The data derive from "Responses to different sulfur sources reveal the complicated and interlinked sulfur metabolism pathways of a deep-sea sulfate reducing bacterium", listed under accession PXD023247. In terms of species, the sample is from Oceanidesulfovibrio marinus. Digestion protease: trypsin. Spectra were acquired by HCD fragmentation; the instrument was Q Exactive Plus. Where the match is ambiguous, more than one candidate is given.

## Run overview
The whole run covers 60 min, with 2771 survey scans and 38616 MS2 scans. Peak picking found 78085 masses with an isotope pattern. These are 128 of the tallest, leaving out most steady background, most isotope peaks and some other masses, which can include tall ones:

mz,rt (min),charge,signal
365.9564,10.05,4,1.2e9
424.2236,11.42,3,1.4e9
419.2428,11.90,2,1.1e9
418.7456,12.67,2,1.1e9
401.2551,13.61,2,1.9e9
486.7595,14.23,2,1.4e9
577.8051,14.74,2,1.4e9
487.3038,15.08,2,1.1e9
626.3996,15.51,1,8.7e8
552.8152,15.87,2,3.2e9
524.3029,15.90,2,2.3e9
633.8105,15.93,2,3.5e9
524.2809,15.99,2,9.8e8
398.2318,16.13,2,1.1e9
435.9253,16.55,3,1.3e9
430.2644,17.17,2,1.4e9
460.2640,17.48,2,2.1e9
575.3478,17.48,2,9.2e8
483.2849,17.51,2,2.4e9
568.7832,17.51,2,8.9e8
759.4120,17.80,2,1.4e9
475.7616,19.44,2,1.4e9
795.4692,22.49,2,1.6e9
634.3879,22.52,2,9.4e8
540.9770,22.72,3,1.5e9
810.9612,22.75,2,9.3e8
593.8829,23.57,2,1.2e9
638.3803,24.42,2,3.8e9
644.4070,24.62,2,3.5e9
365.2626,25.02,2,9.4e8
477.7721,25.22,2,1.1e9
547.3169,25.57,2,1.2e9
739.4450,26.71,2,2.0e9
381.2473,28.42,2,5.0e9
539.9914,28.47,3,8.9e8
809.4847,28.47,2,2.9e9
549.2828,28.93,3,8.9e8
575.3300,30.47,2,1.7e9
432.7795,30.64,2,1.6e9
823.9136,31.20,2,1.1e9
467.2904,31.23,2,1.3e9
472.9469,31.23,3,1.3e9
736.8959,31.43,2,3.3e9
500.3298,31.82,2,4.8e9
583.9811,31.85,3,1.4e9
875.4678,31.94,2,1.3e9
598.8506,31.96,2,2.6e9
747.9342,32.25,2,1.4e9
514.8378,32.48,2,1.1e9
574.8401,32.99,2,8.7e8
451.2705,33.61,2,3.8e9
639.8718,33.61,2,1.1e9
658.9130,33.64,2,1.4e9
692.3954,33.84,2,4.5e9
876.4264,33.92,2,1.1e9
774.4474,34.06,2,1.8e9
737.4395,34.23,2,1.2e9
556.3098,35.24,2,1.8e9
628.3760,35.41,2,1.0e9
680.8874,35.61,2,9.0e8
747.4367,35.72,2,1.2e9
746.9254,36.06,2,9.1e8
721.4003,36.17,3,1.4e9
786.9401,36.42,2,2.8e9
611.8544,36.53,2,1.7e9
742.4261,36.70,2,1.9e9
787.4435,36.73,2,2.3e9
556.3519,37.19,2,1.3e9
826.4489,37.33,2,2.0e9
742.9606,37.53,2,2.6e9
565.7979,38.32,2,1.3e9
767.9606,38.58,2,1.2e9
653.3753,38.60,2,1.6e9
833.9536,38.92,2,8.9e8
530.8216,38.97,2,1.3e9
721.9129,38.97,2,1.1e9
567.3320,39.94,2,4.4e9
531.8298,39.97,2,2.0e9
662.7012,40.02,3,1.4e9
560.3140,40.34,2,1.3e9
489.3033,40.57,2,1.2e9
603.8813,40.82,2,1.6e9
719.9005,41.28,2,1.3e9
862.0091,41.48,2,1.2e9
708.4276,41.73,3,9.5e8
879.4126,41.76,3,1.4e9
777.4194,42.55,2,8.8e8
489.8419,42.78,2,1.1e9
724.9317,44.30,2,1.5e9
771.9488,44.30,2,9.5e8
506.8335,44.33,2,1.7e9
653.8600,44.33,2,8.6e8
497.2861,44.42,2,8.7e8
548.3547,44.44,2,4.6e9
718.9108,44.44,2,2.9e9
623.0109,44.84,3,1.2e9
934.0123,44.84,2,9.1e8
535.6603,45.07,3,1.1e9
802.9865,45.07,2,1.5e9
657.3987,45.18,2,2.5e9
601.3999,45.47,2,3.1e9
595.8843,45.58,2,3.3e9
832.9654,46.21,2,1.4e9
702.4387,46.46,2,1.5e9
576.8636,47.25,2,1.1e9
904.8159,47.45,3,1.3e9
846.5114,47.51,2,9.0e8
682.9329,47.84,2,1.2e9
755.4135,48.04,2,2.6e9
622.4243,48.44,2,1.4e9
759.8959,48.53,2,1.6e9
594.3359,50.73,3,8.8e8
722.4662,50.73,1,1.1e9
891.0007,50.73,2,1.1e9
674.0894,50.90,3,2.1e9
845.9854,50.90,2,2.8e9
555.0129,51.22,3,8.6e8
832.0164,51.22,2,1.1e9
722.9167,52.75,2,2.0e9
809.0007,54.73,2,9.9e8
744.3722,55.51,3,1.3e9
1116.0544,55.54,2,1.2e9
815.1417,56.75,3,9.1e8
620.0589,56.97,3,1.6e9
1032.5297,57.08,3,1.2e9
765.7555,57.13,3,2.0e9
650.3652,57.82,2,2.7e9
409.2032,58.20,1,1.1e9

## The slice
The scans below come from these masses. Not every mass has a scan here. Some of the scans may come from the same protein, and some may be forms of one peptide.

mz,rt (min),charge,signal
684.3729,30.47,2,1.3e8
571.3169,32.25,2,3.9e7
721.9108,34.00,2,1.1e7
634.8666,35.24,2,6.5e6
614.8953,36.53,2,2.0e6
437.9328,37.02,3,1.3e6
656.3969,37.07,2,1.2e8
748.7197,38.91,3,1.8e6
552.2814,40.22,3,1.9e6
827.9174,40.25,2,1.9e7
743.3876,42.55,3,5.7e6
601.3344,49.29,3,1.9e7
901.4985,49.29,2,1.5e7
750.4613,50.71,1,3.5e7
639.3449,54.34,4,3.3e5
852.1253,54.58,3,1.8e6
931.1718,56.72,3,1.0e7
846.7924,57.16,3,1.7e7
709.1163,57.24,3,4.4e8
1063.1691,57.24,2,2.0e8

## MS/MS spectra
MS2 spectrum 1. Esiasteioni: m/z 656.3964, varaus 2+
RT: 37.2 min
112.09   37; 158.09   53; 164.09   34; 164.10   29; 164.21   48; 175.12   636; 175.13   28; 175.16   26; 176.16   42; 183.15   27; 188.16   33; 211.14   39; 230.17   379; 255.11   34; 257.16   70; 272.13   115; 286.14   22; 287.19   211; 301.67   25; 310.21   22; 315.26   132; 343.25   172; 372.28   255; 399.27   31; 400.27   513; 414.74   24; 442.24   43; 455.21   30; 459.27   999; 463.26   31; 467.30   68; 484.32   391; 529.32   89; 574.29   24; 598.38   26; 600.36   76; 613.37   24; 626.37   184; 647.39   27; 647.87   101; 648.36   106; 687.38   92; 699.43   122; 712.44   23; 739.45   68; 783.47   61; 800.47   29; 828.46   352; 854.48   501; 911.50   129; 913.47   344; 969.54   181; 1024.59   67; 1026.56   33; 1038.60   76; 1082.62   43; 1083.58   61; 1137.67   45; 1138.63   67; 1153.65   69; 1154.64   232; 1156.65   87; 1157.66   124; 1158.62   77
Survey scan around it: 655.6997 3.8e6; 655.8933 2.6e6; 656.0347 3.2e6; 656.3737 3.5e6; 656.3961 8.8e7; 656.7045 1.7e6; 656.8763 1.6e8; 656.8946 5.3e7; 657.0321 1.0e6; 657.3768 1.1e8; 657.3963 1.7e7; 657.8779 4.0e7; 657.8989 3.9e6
Shortlist:
1. [TMT6plex]-IGEAVEPLVR, 99%
Explained peaks: 175.12 = y1; 484.32 = y4; 613.37 = y5; 712.44 = y6; 783.47 = y7; 969.54 = y9; 343.25 = b1; 400.27 = b2; 529.32 = b3; 600.36 = b4; 699.43 = b5; 828.46 = b6; 1038.60 = b8; 1137.67 = b9; 158.09 = y1-NH3; 257.16 = y2-NH3; 467.30 = y4-NH3; 315.26 = a1; 372.28 = a2; 800.47 = a6; 647.39 = precursor-H2O²⁺; 183.15 = int. PL-CO; 211.14 = int. PL; 310.21 = int. PLV; 112.09 = immonium R-NH3; 230.17 = whole tag

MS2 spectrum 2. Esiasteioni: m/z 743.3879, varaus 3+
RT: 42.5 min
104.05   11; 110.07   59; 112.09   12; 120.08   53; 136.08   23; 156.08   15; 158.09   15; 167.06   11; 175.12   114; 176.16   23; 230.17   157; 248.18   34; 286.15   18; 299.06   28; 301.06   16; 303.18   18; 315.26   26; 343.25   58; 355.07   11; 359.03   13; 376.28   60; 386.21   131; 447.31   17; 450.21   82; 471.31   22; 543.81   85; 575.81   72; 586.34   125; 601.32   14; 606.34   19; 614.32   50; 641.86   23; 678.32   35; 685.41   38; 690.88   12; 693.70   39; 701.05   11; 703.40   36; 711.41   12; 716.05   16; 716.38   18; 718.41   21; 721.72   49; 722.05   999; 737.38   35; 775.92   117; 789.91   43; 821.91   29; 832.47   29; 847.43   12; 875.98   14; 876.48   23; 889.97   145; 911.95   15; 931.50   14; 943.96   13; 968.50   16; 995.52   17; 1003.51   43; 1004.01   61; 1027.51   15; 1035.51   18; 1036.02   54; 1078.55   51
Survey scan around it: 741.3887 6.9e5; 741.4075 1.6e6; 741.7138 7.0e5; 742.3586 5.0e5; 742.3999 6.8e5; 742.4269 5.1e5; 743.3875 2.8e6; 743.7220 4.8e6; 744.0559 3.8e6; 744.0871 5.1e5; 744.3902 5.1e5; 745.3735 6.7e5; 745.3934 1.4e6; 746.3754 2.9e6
Shortlist:
1. [TMT6plex]-LQDVFMDK[TMT6plex]DLDM[Oxidation]QR, 99%
Explained peaks: 175.12 = y1; 303.18 = y2; 450.21 = y3; 678.32 = y5; 575.81 = y7²⁺; 821.91 = y11²⁺; 343.25 = b1; 471.31 = b2; 586.34 = b3; 685.41 = b4; 1078.55 = b7; 718.41 = b8²⁺; 775.92 = b9²⁺; 889.97 = b11²⁺; 1027.51 = b13²⁺; 158.09 = y1-NH3; 286.15 = y2-NH3; 386.21 = y3-CH4SO; 614.32 = y5-CH4SO; 543.81 = y7-CH4SO²⁺; 789.91 = y11-CH4SO²⁺; 315.26 = a1; 722.05 = precursor-CH4SO³⁺; 737.38 = precursor-H2O³⁺; 104.05 = immonium M; 112.09 = immonium R-NH3; 120.08 = immonium F; 230.17 = whole tag

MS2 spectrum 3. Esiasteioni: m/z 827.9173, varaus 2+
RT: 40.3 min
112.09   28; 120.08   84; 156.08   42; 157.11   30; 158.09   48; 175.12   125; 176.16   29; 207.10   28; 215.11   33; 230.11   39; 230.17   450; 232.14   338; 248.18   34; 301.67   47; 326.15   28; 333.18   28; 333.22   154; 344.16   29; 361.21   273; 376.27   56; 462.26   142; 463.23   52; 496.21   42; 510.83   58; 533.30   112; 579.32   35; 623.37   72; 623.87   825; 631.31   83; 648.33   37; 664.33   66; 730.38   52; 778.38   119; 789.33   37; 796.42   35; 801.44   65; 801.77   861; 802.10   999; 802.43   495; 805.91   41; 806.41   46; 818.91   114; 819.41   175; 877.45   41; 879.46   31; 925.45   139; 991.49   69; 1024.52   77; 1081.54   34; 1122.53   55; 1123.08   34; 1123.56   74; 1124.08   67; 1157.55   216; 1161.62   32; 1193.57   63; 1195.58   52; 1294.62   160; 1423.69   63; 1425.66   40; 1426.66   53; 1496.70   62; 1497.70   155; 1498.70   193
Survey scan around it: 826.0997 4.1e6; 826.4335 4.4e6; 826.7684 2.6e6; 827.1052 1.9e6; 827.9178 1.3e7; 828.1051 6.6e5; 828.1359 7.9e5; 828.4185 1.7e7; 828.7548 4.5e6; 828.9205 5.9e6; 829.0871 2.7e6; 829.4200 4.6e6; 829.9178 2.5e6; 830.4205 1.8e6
Shortlist:
1. [TMT6plex]-MTAMNFVGNVEGR, 99%
Explained peaks: 175.12 = y1; 232.14 = y2; 631.31 = y6; 730.38 = y7; 877.45 = y8; 991.49 = y9; 1122.53 = y10; 1193.57 = y11; 361.21 = b1; 462.26 = b2; 533.30 = b3; 664.33 = b4; 778.38 = b5; 925.45 = b6; 1024.52 = b7; 1081.54 = b8; 1195.58 = b9; 1423.69 = b11; 157.11 = y1-H2O; 158.09 = y1-NH3; 215.11 = y2-NH3; 344.16 = y3-NH3; 333.22 = a1; 818.91 = precursor-H2O²⁺; 819.41 = precursor-NH3²⁺; 112.09 = immonium R-NH3; 120.08 = immonium F; 230.17 = whole tag

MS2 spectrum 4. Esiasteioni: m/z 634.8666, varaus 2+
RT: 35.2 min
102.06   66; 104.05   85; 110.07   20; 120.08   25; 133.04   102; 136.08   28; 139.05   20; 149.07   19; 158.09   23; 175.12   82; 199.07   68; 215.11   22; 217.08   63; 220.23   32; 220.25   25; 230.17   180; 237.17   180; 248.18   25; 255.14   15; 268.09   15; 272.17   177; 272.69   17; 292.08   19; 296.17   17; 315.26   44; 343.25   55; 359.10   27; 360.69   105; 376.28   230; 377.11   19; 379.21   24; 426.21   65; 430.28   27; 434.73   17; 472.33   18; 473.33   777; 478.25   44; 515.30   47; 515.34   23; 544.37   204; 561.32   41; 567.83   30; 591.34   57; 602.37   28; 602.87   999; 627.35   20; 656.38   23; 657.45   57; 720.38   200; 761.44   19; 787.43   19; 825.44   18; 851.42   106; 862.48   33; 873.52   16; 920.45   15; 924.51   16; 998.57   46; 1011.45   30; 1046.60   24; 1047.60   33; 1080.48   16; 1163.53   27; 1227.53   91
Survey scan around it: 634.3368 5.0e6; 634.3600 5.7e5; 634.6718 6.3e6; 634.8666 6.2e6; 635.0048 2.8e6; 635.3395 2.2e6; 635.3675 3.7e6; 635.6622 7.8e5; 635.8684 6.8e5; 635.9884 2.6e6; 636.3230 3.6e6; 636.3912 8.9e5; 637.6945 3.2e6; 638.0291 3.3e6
Shortlist:
1. [TMT6plex]-LM[Oxidation]ATYVLGR, 90%
Explained peaks: 175.12 = y1; 343.25 = b1; 561.32 = b3; 825.44 = b5; 924.51 = b6; 158.09 = y1-NH3; 215.11 = y2-NH3; 761.44 = y7-H2O; 862.48 = y8-CH4SO; 315.26 = a1; 602.87 = precursor-CH4SO²⁺; 104.05 = immonium M; 136.08 = immonium Y; 230.17 = whole tag

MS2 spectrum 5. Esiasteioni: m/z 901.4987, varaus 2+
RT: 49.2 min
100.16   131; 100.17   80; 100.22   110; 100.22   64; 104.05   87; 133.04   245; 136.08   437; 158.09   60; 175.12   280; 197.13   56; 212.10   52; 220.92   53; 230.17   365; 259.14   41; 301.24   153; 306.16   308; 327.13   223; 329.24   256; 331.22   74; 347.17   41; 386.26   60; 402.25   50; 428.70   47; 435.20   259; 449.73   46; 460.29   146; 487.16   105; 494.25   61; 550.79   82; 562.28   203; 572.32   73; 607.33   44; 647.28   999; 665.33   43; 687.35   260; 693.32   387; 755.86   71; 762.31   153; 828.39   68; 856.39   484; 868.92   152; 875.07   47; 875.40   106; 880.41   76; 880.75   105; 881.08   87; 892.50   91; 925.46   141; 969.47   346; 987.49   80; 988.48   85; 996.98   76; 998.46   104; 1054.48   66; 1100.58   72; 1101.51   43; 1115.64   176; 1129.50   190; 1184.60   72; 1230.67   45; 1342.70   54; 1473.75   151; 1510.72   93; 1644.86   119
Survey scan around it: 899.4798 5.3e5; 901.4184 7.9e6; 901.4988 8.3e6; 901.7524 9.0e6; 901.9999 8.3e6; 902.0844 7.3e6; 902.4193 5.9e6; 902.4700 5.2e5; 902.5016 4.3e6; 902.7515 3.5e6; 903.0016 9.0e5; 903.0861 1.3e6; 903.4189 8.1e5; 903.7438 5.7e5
Shortlist:
1. [TMT6plex]-VGGEDASAAILELATR, 99%
Explained peaks: 175.12 = y1; 460.29 = y4; 1115.64 = y11; 1230.67 = y12; 1473.75 = y15; 329.24 = b1; 386.26 = b2; 572.32 = b4; 687.35 = b5; 987.49 = b9; 1100.58 = b10; 1342.70 = b12; 158.09 = y1-NH3; 259.14 = y2-NH3; 301.24 = a1; 892.50 = precursor-H2O²⁺; 230.17 = whole tag

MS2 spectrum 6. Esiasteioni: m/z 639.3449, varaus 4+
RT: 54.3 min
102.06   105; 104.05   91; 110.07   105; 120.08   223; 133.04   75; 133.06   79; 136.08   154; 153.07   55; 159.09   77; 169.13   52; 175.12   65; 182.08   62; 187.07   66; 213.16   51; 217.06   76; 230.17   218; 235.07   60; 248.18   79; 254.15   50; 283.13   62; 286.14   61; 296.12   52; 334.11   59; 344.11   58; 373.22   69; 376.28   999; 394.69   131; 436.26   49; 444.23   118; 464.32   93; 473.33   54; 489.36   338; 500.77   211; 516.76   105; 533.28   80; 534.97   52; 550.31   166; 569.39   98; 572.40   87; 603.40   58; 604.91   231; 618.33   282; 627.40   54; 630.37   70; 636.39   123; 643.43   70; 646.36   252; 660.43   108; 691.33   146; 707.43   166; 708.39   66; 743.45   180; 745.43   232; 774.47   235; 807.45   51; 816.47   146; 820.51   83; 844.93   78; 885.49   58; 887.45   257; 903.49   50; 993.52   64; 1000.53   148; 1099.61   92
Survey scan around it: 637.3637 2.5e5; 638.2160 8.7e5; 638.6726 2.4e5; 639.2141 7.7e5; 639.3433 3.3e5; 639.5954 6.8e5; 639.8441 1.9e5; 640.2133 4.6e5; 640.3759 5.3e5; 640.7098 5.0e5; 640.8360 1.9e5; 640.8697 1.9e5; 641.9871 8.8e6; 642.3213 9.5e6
Shortlist:
1. [TMT6plex]-STDLVASM[Oxidation]IVDALGEM[Oxidation]GNIK[TMT6plex], 99%
Explained peaks: 376.28 = y1; 489.36 = y2; 603.40 = y3; 660.43 = y4; 807.45 = y5; 993.52 = y7; 533.28 = b3; 646.36 = b4; 745.43 = b5; 816.47 = b6; 903.49 = b7; 885.49 = b7-H2O; 286.14 = int. VDA; 334.11 = int. GEM[Oxidation]; 102.06 = immonium E; 104.05 = immonium M; 230.17 = whole tag

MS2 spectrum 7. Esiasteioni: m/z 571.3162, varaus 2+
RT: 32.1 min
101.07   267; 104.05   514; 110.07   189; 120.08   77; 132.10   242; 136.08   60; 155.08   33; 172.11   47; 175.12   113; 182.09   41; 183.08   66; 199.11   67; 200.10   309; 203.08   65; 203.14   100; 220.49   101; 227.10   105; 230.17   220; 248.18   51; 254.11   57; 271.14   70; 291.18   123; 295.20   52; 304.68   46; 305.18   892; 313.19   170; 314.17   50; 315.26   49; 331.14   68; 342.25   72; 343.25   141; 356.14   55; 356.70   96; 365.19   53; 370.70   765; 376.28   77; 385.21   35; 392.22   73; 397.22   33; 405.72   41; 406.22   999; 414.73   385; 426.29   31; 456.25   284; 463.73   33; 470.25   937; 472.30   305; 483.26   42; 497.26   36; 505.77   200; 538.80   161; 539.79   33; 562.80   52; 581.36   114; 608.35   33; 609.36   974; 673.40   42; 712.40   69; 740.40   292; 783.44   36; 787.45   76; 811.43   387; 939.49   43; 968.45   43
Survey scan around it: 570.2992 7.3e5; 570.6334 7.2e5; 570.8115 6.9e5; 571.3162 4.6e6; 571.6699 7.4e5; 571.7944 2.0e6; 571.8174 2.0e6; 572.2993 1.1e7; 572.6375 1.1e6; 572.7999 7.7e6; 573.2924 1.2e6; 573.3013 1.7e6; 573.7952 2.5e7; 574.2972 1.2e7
Shortlist:
1. [TMT6plex]-IEHMAQAL, 99%
Explained peaks: 132.10 = y1; 203.14 = y2; 343.25 = b1; 472.30 = b2; 609.36 = b3; 740.40 = b4; 370.70 = b4²⁺; 811.43 = b5; 406.22 = b5²⁺; 939.49 = b6; 470.25 = b6²⁺; 505.77 = b7²⁺; 313.19 = y3-H2O; 314.17 = y3-NH3; 385.21 = y4-NH3; 397.22 = b5-H2O²⁺; 497.26 = b7-NH3²⁺; 315.26 = a1; 581.36 = a3; 712.40 = a4; 783.44 = a5; 562.80 = precursor-NH3²⁺; 172.11 = int. AQ-CO; 200.10 = int. AQ; 203.08 = int. MA; 271.14 = int. AQA; 331.14 = int. MAQ; 101.07 = immonium Q; 104.05 = immonium M; 110.07 = immonium H; 230.17 = whole tag

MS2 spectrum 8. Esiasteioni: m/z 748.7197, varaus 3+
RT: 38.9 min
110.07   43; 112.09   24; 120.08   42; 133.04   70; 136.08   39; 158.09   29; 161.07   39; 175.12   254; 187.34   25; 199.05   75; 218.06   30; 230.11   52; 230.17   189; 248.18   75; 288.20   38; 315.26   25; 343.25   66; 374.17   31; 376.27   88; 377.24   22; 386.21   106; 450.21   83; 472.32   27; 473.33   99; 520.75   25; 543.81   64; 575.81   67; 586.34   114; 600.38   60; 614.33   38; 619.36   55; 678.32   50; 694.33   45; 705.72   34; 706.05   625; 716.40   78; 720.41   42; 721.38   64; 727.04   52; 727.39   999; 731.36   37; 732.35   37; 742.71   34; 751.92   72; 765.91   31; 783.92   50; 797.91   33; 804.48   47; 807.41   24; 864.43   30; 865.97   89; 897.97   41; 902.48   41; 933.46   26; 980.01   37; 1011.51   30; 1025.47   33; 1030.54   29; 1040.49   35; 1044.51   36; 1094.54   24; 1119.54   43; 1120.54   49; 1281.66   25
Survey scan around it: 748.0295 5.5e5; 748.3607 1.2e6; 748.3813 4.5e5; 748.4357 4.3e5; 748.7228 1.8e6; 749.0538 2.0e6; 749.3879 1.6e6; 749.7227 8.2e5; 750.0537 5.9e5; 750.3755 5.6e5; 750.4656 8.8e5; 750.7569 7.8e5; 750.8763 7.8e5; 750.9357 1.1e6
Compared with scan 2, the neutral mass is about 16.00 Da heavier. Shared peaks include scan 2's b1, b3, y1, y3, y5 and y7²⁺. Moved by the same mass, divided by the ion's charge: scan 2's b7 to 1094.54, b9²⁺ to 783.92, b11²⁺ to 897.97.
Shortlist:
1. [TMT6plex]-LQDVFM[Oxidation]DK[TMT6plex]DLDM[Oxidation]QR, 90%
Explained peaks: 175.12 = y1; 450.21 = y3; 678.32 = y5; 575.81 = y7²⁺; 343.25 = b1; 586.34 = b3; 1094.54 = b7; 783.92 = b9²⁺; 897.97 = b11²⁺; 158.09 = y1-NH3; 386.21 = y3-CH4SO; 614.33 = y5-CH4SO; 543.81 = y7-CH4SO²⁺; 1030.54 = b7-CH4SO; 315.26 = a1; 727.39 = precursor-CH4SO³⁺; 742.71 = precursor-H2O³⁺; 112.09 = immonium R-NH3; 120.08 = immonium F; 230.17 = whole tag

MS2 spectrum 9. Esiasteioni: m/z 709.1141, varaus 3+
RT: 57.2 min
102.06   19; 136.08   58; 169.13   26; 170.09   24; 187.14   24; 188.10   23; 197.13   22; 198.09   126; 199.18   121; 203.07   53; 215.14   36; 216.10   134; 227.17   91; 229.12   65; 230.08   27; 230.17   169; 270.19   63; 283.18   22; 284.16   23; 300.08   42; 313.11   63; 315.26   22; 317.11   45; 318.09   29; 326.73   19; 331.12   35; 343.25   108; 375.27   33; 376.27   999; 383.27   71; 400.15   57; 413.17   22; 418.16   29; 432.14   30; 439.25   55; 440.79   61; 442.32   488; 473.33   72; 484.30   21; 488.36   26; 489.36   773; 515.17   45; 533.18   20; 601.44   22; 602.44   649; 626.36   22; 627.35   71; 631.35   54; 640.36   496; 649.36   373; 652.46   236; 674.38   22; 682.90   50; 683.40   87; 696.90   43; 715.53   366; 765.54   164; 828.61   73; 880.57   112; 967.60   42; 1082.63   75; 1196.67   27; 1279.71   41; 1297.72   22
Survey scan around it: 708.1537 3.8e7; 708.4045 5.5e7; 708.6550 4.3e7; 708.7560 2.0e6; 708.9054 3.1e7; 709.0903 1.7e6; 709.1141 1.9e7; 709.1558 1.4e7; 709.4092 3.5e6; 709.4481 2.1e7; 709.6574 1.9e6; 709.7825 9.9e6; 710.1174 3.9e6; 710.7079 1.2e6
Shortlist:
1. [TMT6plex]-IVPLLDSDNTLILLK[TMT6plex], 99%
Explained peaks: 376.27 = y1; 489.36 = y2; 602.44 = y3; 715.53 = y4; 828.61 = y5; 343.25 = b1; 442.32 = b2; 652.46 = b4; 765.54 = b5; 880.57 = b6; 967.60 = b7; 1082.63 = b8; 1196.67 = b9; 1297.72 = b10; 1279.71 = b10-H2O; 315.26 = a1; 169.13 = int. VP-CO; 187.14 = int. TL-CO; 188.10 = int. NT-CO; 197.13 = int. VP; 198.09 = int. NT-H2O; 199.18 = int. LL-CO; 203.07 = int. DS; 215.14 = int. TL; 216.10 = int. NT; 227.17 = int. LL; 229.12 = int. LD; 230.08 = int. DN; 300.08 = int. DSD-H2O; 313.11 = int. DNT-H2O; 317.11 = int. SDN; 318.09 = int. DSD; 331.12 = int. DNT; 418.16 = int. SDNT; 432.14 = int. DSDN; 439.25 = int. PLLD; 230.17 = whole tag

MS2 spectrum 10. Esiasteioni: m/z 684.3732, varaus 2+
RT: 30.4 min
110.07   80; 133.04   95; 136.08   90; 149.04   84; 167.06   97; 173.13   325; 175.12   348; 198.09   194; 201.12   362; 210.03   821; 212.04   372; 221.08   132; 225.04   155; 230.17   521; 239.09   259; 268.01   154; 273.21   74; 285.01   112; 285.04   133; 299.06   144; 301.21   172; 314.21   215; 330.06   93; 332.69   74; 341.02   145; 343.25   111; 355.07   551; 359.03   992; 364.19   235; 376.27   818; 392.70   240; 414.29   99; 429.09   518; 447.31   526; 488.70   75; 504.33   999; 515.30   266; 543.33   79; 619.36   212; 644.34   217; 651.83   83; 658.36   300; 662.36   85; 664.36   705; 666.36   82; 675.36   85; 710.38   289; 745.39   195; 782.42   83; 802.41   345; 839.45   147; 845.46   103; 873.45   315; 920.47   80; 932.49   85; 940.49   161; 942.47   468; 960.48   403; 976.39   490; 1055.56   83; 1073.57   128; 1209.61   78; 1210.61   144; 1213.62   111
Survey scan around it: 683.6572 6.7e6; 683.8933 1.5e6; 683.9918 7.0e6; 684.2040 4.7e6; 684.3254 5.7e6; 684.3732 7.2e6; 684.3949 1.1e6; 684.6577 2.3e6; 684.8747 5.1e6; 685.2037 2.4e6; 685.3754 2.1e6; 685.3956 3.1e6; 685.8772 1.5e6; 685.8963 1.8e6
Shortlist:
1. [TMT6plex]-AIEDYTASIR, 90%
Explained peaks: 175.12 = y1; 710.38 = y6; 301.21 = b1; 414.29 = b2; 543.33 = b3; 658.36 = b4; 273.21 = a1; 675.36 = precursor-H2O²⁺; 136.08 = immonium Y; 230.17 = whole tag

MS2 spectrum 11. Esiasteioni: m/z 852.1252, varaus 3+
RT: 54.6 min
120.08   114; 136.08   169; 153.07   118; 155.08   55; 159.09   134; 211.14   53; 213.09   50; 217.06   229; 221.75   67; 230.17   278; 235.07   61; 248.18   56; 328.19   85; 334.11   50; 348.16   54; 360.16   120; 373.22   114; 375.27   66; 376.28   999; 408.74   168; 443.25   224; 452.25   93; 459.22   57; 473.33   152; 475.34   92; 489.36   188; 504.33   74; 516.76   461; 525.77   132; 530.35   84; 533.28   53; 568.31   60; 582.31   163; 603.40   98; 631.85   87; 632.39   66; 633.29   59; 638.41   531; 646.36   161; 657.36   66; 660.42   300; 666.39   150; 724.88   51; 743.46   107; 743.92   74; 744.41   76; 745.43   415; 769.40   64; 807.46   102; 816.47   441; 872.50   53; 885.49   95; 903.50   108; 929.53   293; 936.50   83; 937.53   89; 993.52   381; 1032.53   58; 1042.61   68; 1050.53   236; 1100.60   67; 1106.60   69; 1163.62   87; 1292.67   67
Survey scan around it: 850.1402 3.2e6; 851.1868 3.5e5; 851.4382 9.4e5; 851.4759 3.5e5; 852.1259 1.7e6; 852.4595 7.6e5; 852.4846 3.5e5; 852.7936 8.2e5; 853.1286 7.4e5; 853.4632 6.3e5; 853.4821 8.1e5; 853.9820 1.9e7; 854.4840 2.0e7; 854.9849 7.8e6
The same neutral mass as scan 6, at another charge and at about the same time. Recurring here: that scan's b6, b7, y1, y2, y3, y4, y5 and y7.
Shortlist:
1. [TMT6plex]-STDLVASM[Oxidation]IVDALGEM[Oxidation]GNIK[TMT6plex], 99%
Explained peaks: 376.28 = y1; 489.36 = y2; 603.40 = y3; 660.42 = y4; 807.46 = y5; 936.50 = y6; 993.52 = y7; 1106.60 = y8; 1292.67 = y10; 533.28 = b3; 646.36 = b4; 745.43 = b5; 816.47 = b6; 903.50 = b7; 1050.53 = b8; 1163.62 = b9; 743.46 = y5-CH4SO; 872.50 = y6-CH4SO; 929.53 = y7-CH4SO; 1042.61 = y8-CH4SO; 743.92 = y12-H2O²⁺; 885.49 = b7-H2O; 1032.53 = b8-H2O; 217.06 = int. SM[Oxidation]-H2O; 235.07 = int. SM[Oxidation]; 328.19 = int. DLV; 334.11 = int. GEM[Oxidation]; 348.16 = int. SM[Oxidation]I; 230.17 = whole tag; 744.41 = y12-H2O²⁺ M+1

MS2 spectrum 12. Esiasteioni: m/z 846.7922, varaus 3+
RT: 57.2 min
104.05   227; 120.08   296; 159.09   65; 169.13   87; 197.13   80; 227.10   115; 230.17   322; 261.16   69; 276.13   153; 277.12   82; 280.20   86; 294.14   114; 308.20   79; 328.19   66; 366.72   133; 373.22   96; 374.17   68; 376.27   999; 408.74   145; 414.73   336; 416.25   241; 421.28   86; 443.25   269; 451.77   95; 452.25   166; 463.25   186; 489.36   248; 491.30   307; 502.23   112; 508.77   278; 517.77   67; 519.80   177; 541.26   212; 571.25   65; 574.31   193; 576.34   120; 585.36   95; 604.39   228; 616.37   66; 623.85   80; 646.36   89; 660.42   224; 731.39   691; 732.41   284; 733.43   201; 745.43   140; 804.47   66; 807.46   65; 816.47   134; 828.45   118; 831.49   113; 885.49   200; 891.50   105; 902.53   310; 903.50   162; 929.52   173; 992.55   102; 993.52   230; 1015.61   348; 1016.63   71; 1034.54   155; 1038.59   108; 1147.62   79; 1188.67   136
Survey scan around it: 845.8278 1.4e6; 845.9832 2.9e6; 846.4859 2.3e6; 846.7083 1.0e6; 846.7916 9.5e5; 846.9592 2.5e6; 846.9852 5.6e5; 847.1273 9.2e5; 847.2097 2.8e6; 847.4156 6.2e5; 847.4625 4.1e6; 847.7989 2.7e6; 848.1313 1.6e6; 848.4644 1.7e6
Relative to scan 6, this peptide measures about 16.00 Da lighter. Shared peaks include scan 6's b5, b6, b7, y1, y2, y4, y5 and y7.
Shortlist:
1. [TMT6plex]-STDLVASMIVDALGEM[Oxidation]GNIK[TMT6plex], 99%
Explained peaks: 376.27 = y1; 489.36 = y2; 660.42 = y4; 807.46 = y5; 993.52 = y7; 646.36 = b4; 745.43 = b5; 816.47 = b6; 903.50 = b7; 1034.54 = b8; 1147.62 = b9; 929.52 = y7-CH4SO; 885.49 = b7-H2O; 328.19 = int. DLV; 104.05 = immonium M; 230.17 = whole tag

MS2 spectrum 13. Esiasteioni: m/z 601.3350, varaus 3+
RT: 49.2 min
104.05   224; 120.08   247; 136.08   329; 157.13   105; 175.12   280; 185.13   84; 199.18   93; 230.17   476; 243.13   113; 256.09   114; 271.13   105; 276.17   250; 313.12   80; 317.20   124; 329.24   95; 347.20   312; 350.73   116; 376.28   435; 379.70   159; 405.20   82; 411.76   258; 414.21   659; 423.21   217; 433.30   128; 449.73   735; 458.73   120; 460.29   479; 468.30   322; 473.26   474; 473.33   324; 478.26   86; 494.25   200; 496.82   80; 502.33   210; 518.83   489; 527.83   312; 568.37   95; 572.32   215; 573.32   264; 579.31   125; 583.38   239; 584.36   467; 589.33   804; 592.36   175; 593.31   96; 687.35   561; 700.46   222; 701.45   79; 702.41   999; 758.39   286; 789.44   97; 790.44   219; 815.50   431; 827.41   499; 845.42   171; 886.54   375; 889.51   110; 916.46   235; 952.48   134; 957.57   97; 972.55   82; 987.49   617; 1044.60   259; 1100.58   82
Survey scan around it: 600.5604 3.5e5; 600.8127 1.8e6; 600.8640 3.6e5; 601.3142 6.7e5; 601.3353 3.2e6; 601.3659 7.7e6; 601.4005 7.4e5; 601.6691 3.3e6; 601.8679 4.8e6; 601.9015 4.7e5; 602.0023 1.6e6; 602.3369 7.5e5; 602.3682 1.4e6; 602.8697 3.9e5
The same neutral mass as scan 5, in a different charge state and at about the same time. Recurring here: that scan's b1, b4, b5, b9, b10, y1 and y4.
Shortlist:
1. [TMT6plex]-VGGEDASAAILELATR, 99%
Explained peaks: 175.12 = y1; 276.17 = y2; 347.20 = y3; 460.29 = y4; 589.33 = y5; 702.41 = y6; 815.50 = y7; 886.54 = y8; 957.57 = y9; 1044.60 = y10; 329.24 = b1; 572.32 = b4; 687.35 = b5; 758.39 = b6; 845.42 = b7; 916.46 = b8; 987.49 = b9; 1100.58 = b10; 827.41 = b7-H2O; 157.13 = int. AI-CO; 185.13 = int. AI; 243.13 = int. LE; 230.17 = whole tag

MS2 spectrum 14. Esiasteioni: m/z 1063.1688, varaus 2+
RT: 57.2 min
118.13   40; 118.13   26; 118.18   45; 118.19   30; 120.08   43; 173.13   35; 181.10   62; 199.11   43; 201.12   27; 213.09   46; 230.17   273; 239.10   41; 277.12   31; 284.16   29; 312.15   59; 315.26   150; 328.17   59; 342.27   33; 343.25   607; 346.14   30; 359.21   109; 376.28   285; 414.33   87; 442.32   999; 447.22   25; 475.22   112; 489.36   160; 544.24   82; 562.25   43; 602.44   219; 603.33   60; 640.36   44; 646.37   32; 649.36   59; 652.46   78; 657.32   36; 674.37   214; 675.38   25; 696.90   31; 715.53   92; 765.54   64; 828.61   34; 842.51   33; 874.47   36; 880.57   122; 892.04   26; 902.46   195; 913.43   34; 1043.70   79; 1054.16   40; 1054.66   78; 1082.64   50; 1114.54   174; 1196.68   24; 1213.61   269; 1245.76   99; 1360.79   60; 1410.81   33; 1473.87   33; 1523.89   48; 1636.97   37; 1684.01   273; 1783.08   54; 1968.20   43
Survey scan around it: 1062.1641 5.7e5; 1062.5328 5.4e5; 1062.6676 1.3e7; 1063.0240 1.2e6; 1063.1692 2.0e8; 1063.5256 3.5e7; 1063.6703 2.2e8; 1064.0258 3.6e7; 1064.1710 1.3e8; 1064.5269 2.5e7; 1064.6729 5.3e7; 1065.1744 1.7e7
The same neutral mass as scan 9, at another charge and at about the same time. Recurring here: that scan's b6, b8, b9, y1, y2, y3, y4 and y5.
Shortlist:
1. [TMT6plex]-IVPLLDSDNTLILLK[TMT6plex], 99%
Explained peaks: 376.28 = y1; 489.36 = y2; 602.44 = y3; 715.53 = y4; 828.61 = y5; 1043.70 = y7; 1245.76 = y9; 1360.79 = y10; 1473.87 = y11; 1684.01 = y13; 842.51 = y13²⁺; 1783.08 = y14; 892.04 = y14²⁺; 343.25 = b1; 442.32 = b2; 652.46 = b4; 765.54 = b5; 880.57 = b6; 1082.64 = b8; 1196.68 = b9; 1410.81 = b11; 1523.89 = b12; 1636.97 = b13; 315.26 = a1; 414.33 = a2; 1054.16 = precursor-H2O²⁺; 1054.66 = precursor-NH3²⁺; 230.17 = whole tag

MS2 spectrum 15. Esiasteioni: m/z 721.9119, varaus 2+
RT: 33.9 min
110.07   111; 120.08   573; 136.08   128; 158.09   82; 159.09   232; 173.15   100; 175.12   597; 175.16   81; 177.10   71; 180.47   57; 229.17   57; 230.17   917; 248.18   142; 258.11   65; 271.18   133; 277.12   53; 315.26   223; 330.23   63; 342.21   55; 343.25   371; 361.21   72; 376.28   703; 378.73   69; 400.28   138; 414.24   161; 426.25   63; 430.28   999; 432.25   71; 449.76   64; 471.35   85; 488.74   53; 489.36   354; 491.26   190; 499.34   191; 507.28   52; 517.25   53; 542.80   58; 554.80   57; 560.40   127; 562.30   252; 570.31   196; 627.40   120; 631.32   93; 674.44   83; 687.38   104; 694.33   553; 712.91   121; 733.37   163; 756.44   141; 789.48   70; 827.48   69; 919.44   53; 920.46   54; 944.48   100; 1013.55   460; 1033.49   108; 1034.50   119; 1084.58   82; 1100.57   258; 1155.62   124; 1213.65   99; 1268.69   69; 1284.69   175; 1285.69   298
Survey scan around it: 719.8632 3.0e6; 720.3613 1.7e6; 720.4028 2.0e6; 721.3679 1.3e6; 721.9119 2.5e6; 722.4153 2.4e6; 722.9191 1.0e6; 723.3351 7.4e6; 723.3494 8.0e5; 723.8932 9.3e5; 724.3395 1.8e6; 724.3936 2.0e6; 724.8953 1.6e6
Shortlist:
1. [TMT6plex]-LGVQEAADAALR, 99%
Explained peaks: 175.12 = y1; 430.28 = y4; 687.38 = y7; 944.48 = y9; 1100.57 = y11; 343.25 = b1; 400.28 = b2; 499.34 = b3; 627.40 = b4; 756.44 = b5; 827.48 = b6; 1013.55 = b8; 1084.58 = b9; 1155.62 = b10; 1268.69 = b11; 158.09 = y1-NH3; 271.18 = y2-NH3; 342.21 = y3-NH3; 315.26 = a1; 471.35 = a3; 712.91 = precursor-H2O²⁺; 258.11 = int. AAD; 230.17 = whole tag

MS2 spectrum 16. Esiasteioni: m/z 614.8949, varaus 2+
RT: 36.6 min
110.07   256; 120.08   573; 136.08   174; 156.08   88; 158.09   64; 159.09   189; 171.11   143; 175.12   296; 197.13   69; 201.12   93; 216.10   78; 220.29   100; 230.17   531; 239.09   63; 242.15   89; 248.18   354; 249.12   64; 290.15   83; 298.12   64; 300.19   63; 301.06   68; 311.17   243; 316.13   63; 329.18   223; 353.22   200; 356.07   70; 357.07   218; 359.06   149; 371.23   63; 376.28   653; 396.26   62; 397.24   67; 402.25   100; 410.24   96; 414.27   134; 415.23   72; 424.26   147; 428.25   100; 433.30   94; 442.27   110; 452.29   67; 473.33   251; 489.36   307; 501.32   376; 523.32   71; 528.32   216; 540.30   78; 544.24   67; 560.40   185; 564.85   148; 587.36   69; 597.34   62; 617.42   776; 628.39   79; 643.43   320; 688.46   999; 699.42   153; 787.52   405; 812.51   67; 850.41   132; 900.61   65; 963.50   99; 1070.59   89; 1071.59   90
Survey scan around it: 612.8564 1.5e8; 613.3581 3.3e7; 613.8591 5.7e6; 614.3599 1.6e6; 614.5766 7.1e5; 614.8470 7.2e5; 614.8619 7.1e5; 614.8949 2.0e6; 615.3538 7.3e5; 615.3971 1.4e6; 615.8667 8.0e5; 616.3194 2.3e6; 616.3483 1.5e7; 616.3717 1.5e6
Shortlist:
1. LGASLVAGALK[TMT6plex], 99%
Explained peaks: 376.28 = y1; 489.36 = y2; 560.40 = y3; 617.42 = y4; 688.46 = y5; 787.52 = y6; 900.61 = y7; 171.11 = b2; 242.15 = b3; 329.18 = b4; 442.27 = b5; 311.17 = b4-H2O; 424.26 = b5-H2O; 523.32 = b6-H2O; 414.27 = a5; 216.10 = int. GAS; 300.19 = int. SLV; 371.23 = int. ASLV; 230.17 = whole tag

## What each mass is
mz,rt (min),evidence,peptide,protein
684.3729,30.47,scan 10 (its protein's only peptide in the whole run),[TMT6plex]-AIEDYTASIR,Tetratricopeptide repeat protein (A0ABX6NB77) (rests on one peptide)
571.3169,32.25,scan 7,[TMT6plex]-IEHMAQAL,HEAT repeat domain-containing protein (A0A6P1ZFV3)
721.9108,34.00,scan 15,[TMT6plex]-LGVQEAADAALR,HEAT repeat domain-containing protein (A0A6P1ZFV3)
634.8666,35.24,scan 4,[TMT6plex]-LM[Oxidation]ATYVLGR,HEAT repeat domain-containing protein (A0A6P1ZFV3)
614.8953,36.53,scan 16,LGASLVAGALK[TMT6plex],plsX
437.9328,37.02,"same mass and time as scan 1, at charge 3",[TMT6plex]-IGEAVEPLVR,HEAT repeat domain-containing protein (A0A6P1ZFV3)
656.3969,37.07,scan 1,[TMT6plex]-IGEAVEPLVR,HEAT repeat domain-containing protein (A0A6P1ZFV3)
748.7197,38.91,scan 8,[TMT6plex]-LQDVFM[Oxidation]DK[TMT6plex]DLDM[Oxidation]QR,HEAT repeat domain-containing protein (A0A6P1ZFV3)
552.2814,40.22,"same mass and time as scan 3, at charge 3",[TMT6plex]-MTAMNFVGNVEGR,plsX
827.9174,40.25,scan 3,[TMT6plex]-MTAMNFVGNVEGR,plsX
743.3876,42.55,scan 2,[TMT6plex]-LQDVFMDK[TMT6plex]DLDM[Oxidation]QR,HEAT repeat domain-containing protein (A0A6P1ZFV3)
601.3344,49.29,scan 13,[TMT6plex]-VGGEDASAAILELATR,HEAT repeat domain-containing protein (A0A6P1ZFV3)
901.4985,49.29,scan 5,[TMT6plex]-VGGEDASAAILELATR,HEAT repeat domain-containing protein (A0A6P1ZFV3)
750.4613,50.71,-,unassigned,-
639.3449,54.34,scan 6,[TMT6plex]-STDLVASM[Oxidation]IVDALGEM[Oxidation]GNIK[TMT6plex],HEAT repeat domain-containing protein (A0A6P1ZFV3)
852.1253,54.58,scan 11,[TMT6plex]-STDLVASM[Oxidation]IVDALGEM[Oxidation]GNIK[TMT6plex],HEAT repeat domain-containing protein (A0A6P1ZFV3)
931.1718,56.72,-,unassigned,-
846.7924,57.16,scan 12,[TMT6plex]-STDLVASMIVDALGEM[Oxidation]GNIK[TMT6plex],HEAT repeat domain-containing protein (A0A6P1ZFV3)
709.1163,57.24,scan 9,[TMT6plex]-IVPLLDSDNTLILLK[TMT6plex],HEAT repeat domain-containing protein (A0A6P1ZFV3)
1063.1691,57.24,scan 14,[TMT6plex]-IVPLLDSDNTLILLK[TMT6plex],HEAT repeat domain-containing protein (A0A6P1ZFV3)

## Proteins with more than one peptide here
- Scans 1, 2, 4, 5, 6, 7, 8, 9, 11, 12, 13, 14 and 15: 8 peptides of HEAT repeat domain-containing protein (DQK91_12870, A0A6P1ZFV3). These scans cover residues 31-40, 47-58, 199-218, 288-303, 313-320, 360-373, 468-476 and 581-595 of its 639 residues.
- Scans 3 and 16: 2 peptides of Phosphate acyltransferase (plsX, A0A6P1ZE44). These scans cover residues 221-233 and 280-290 of its 364 residues.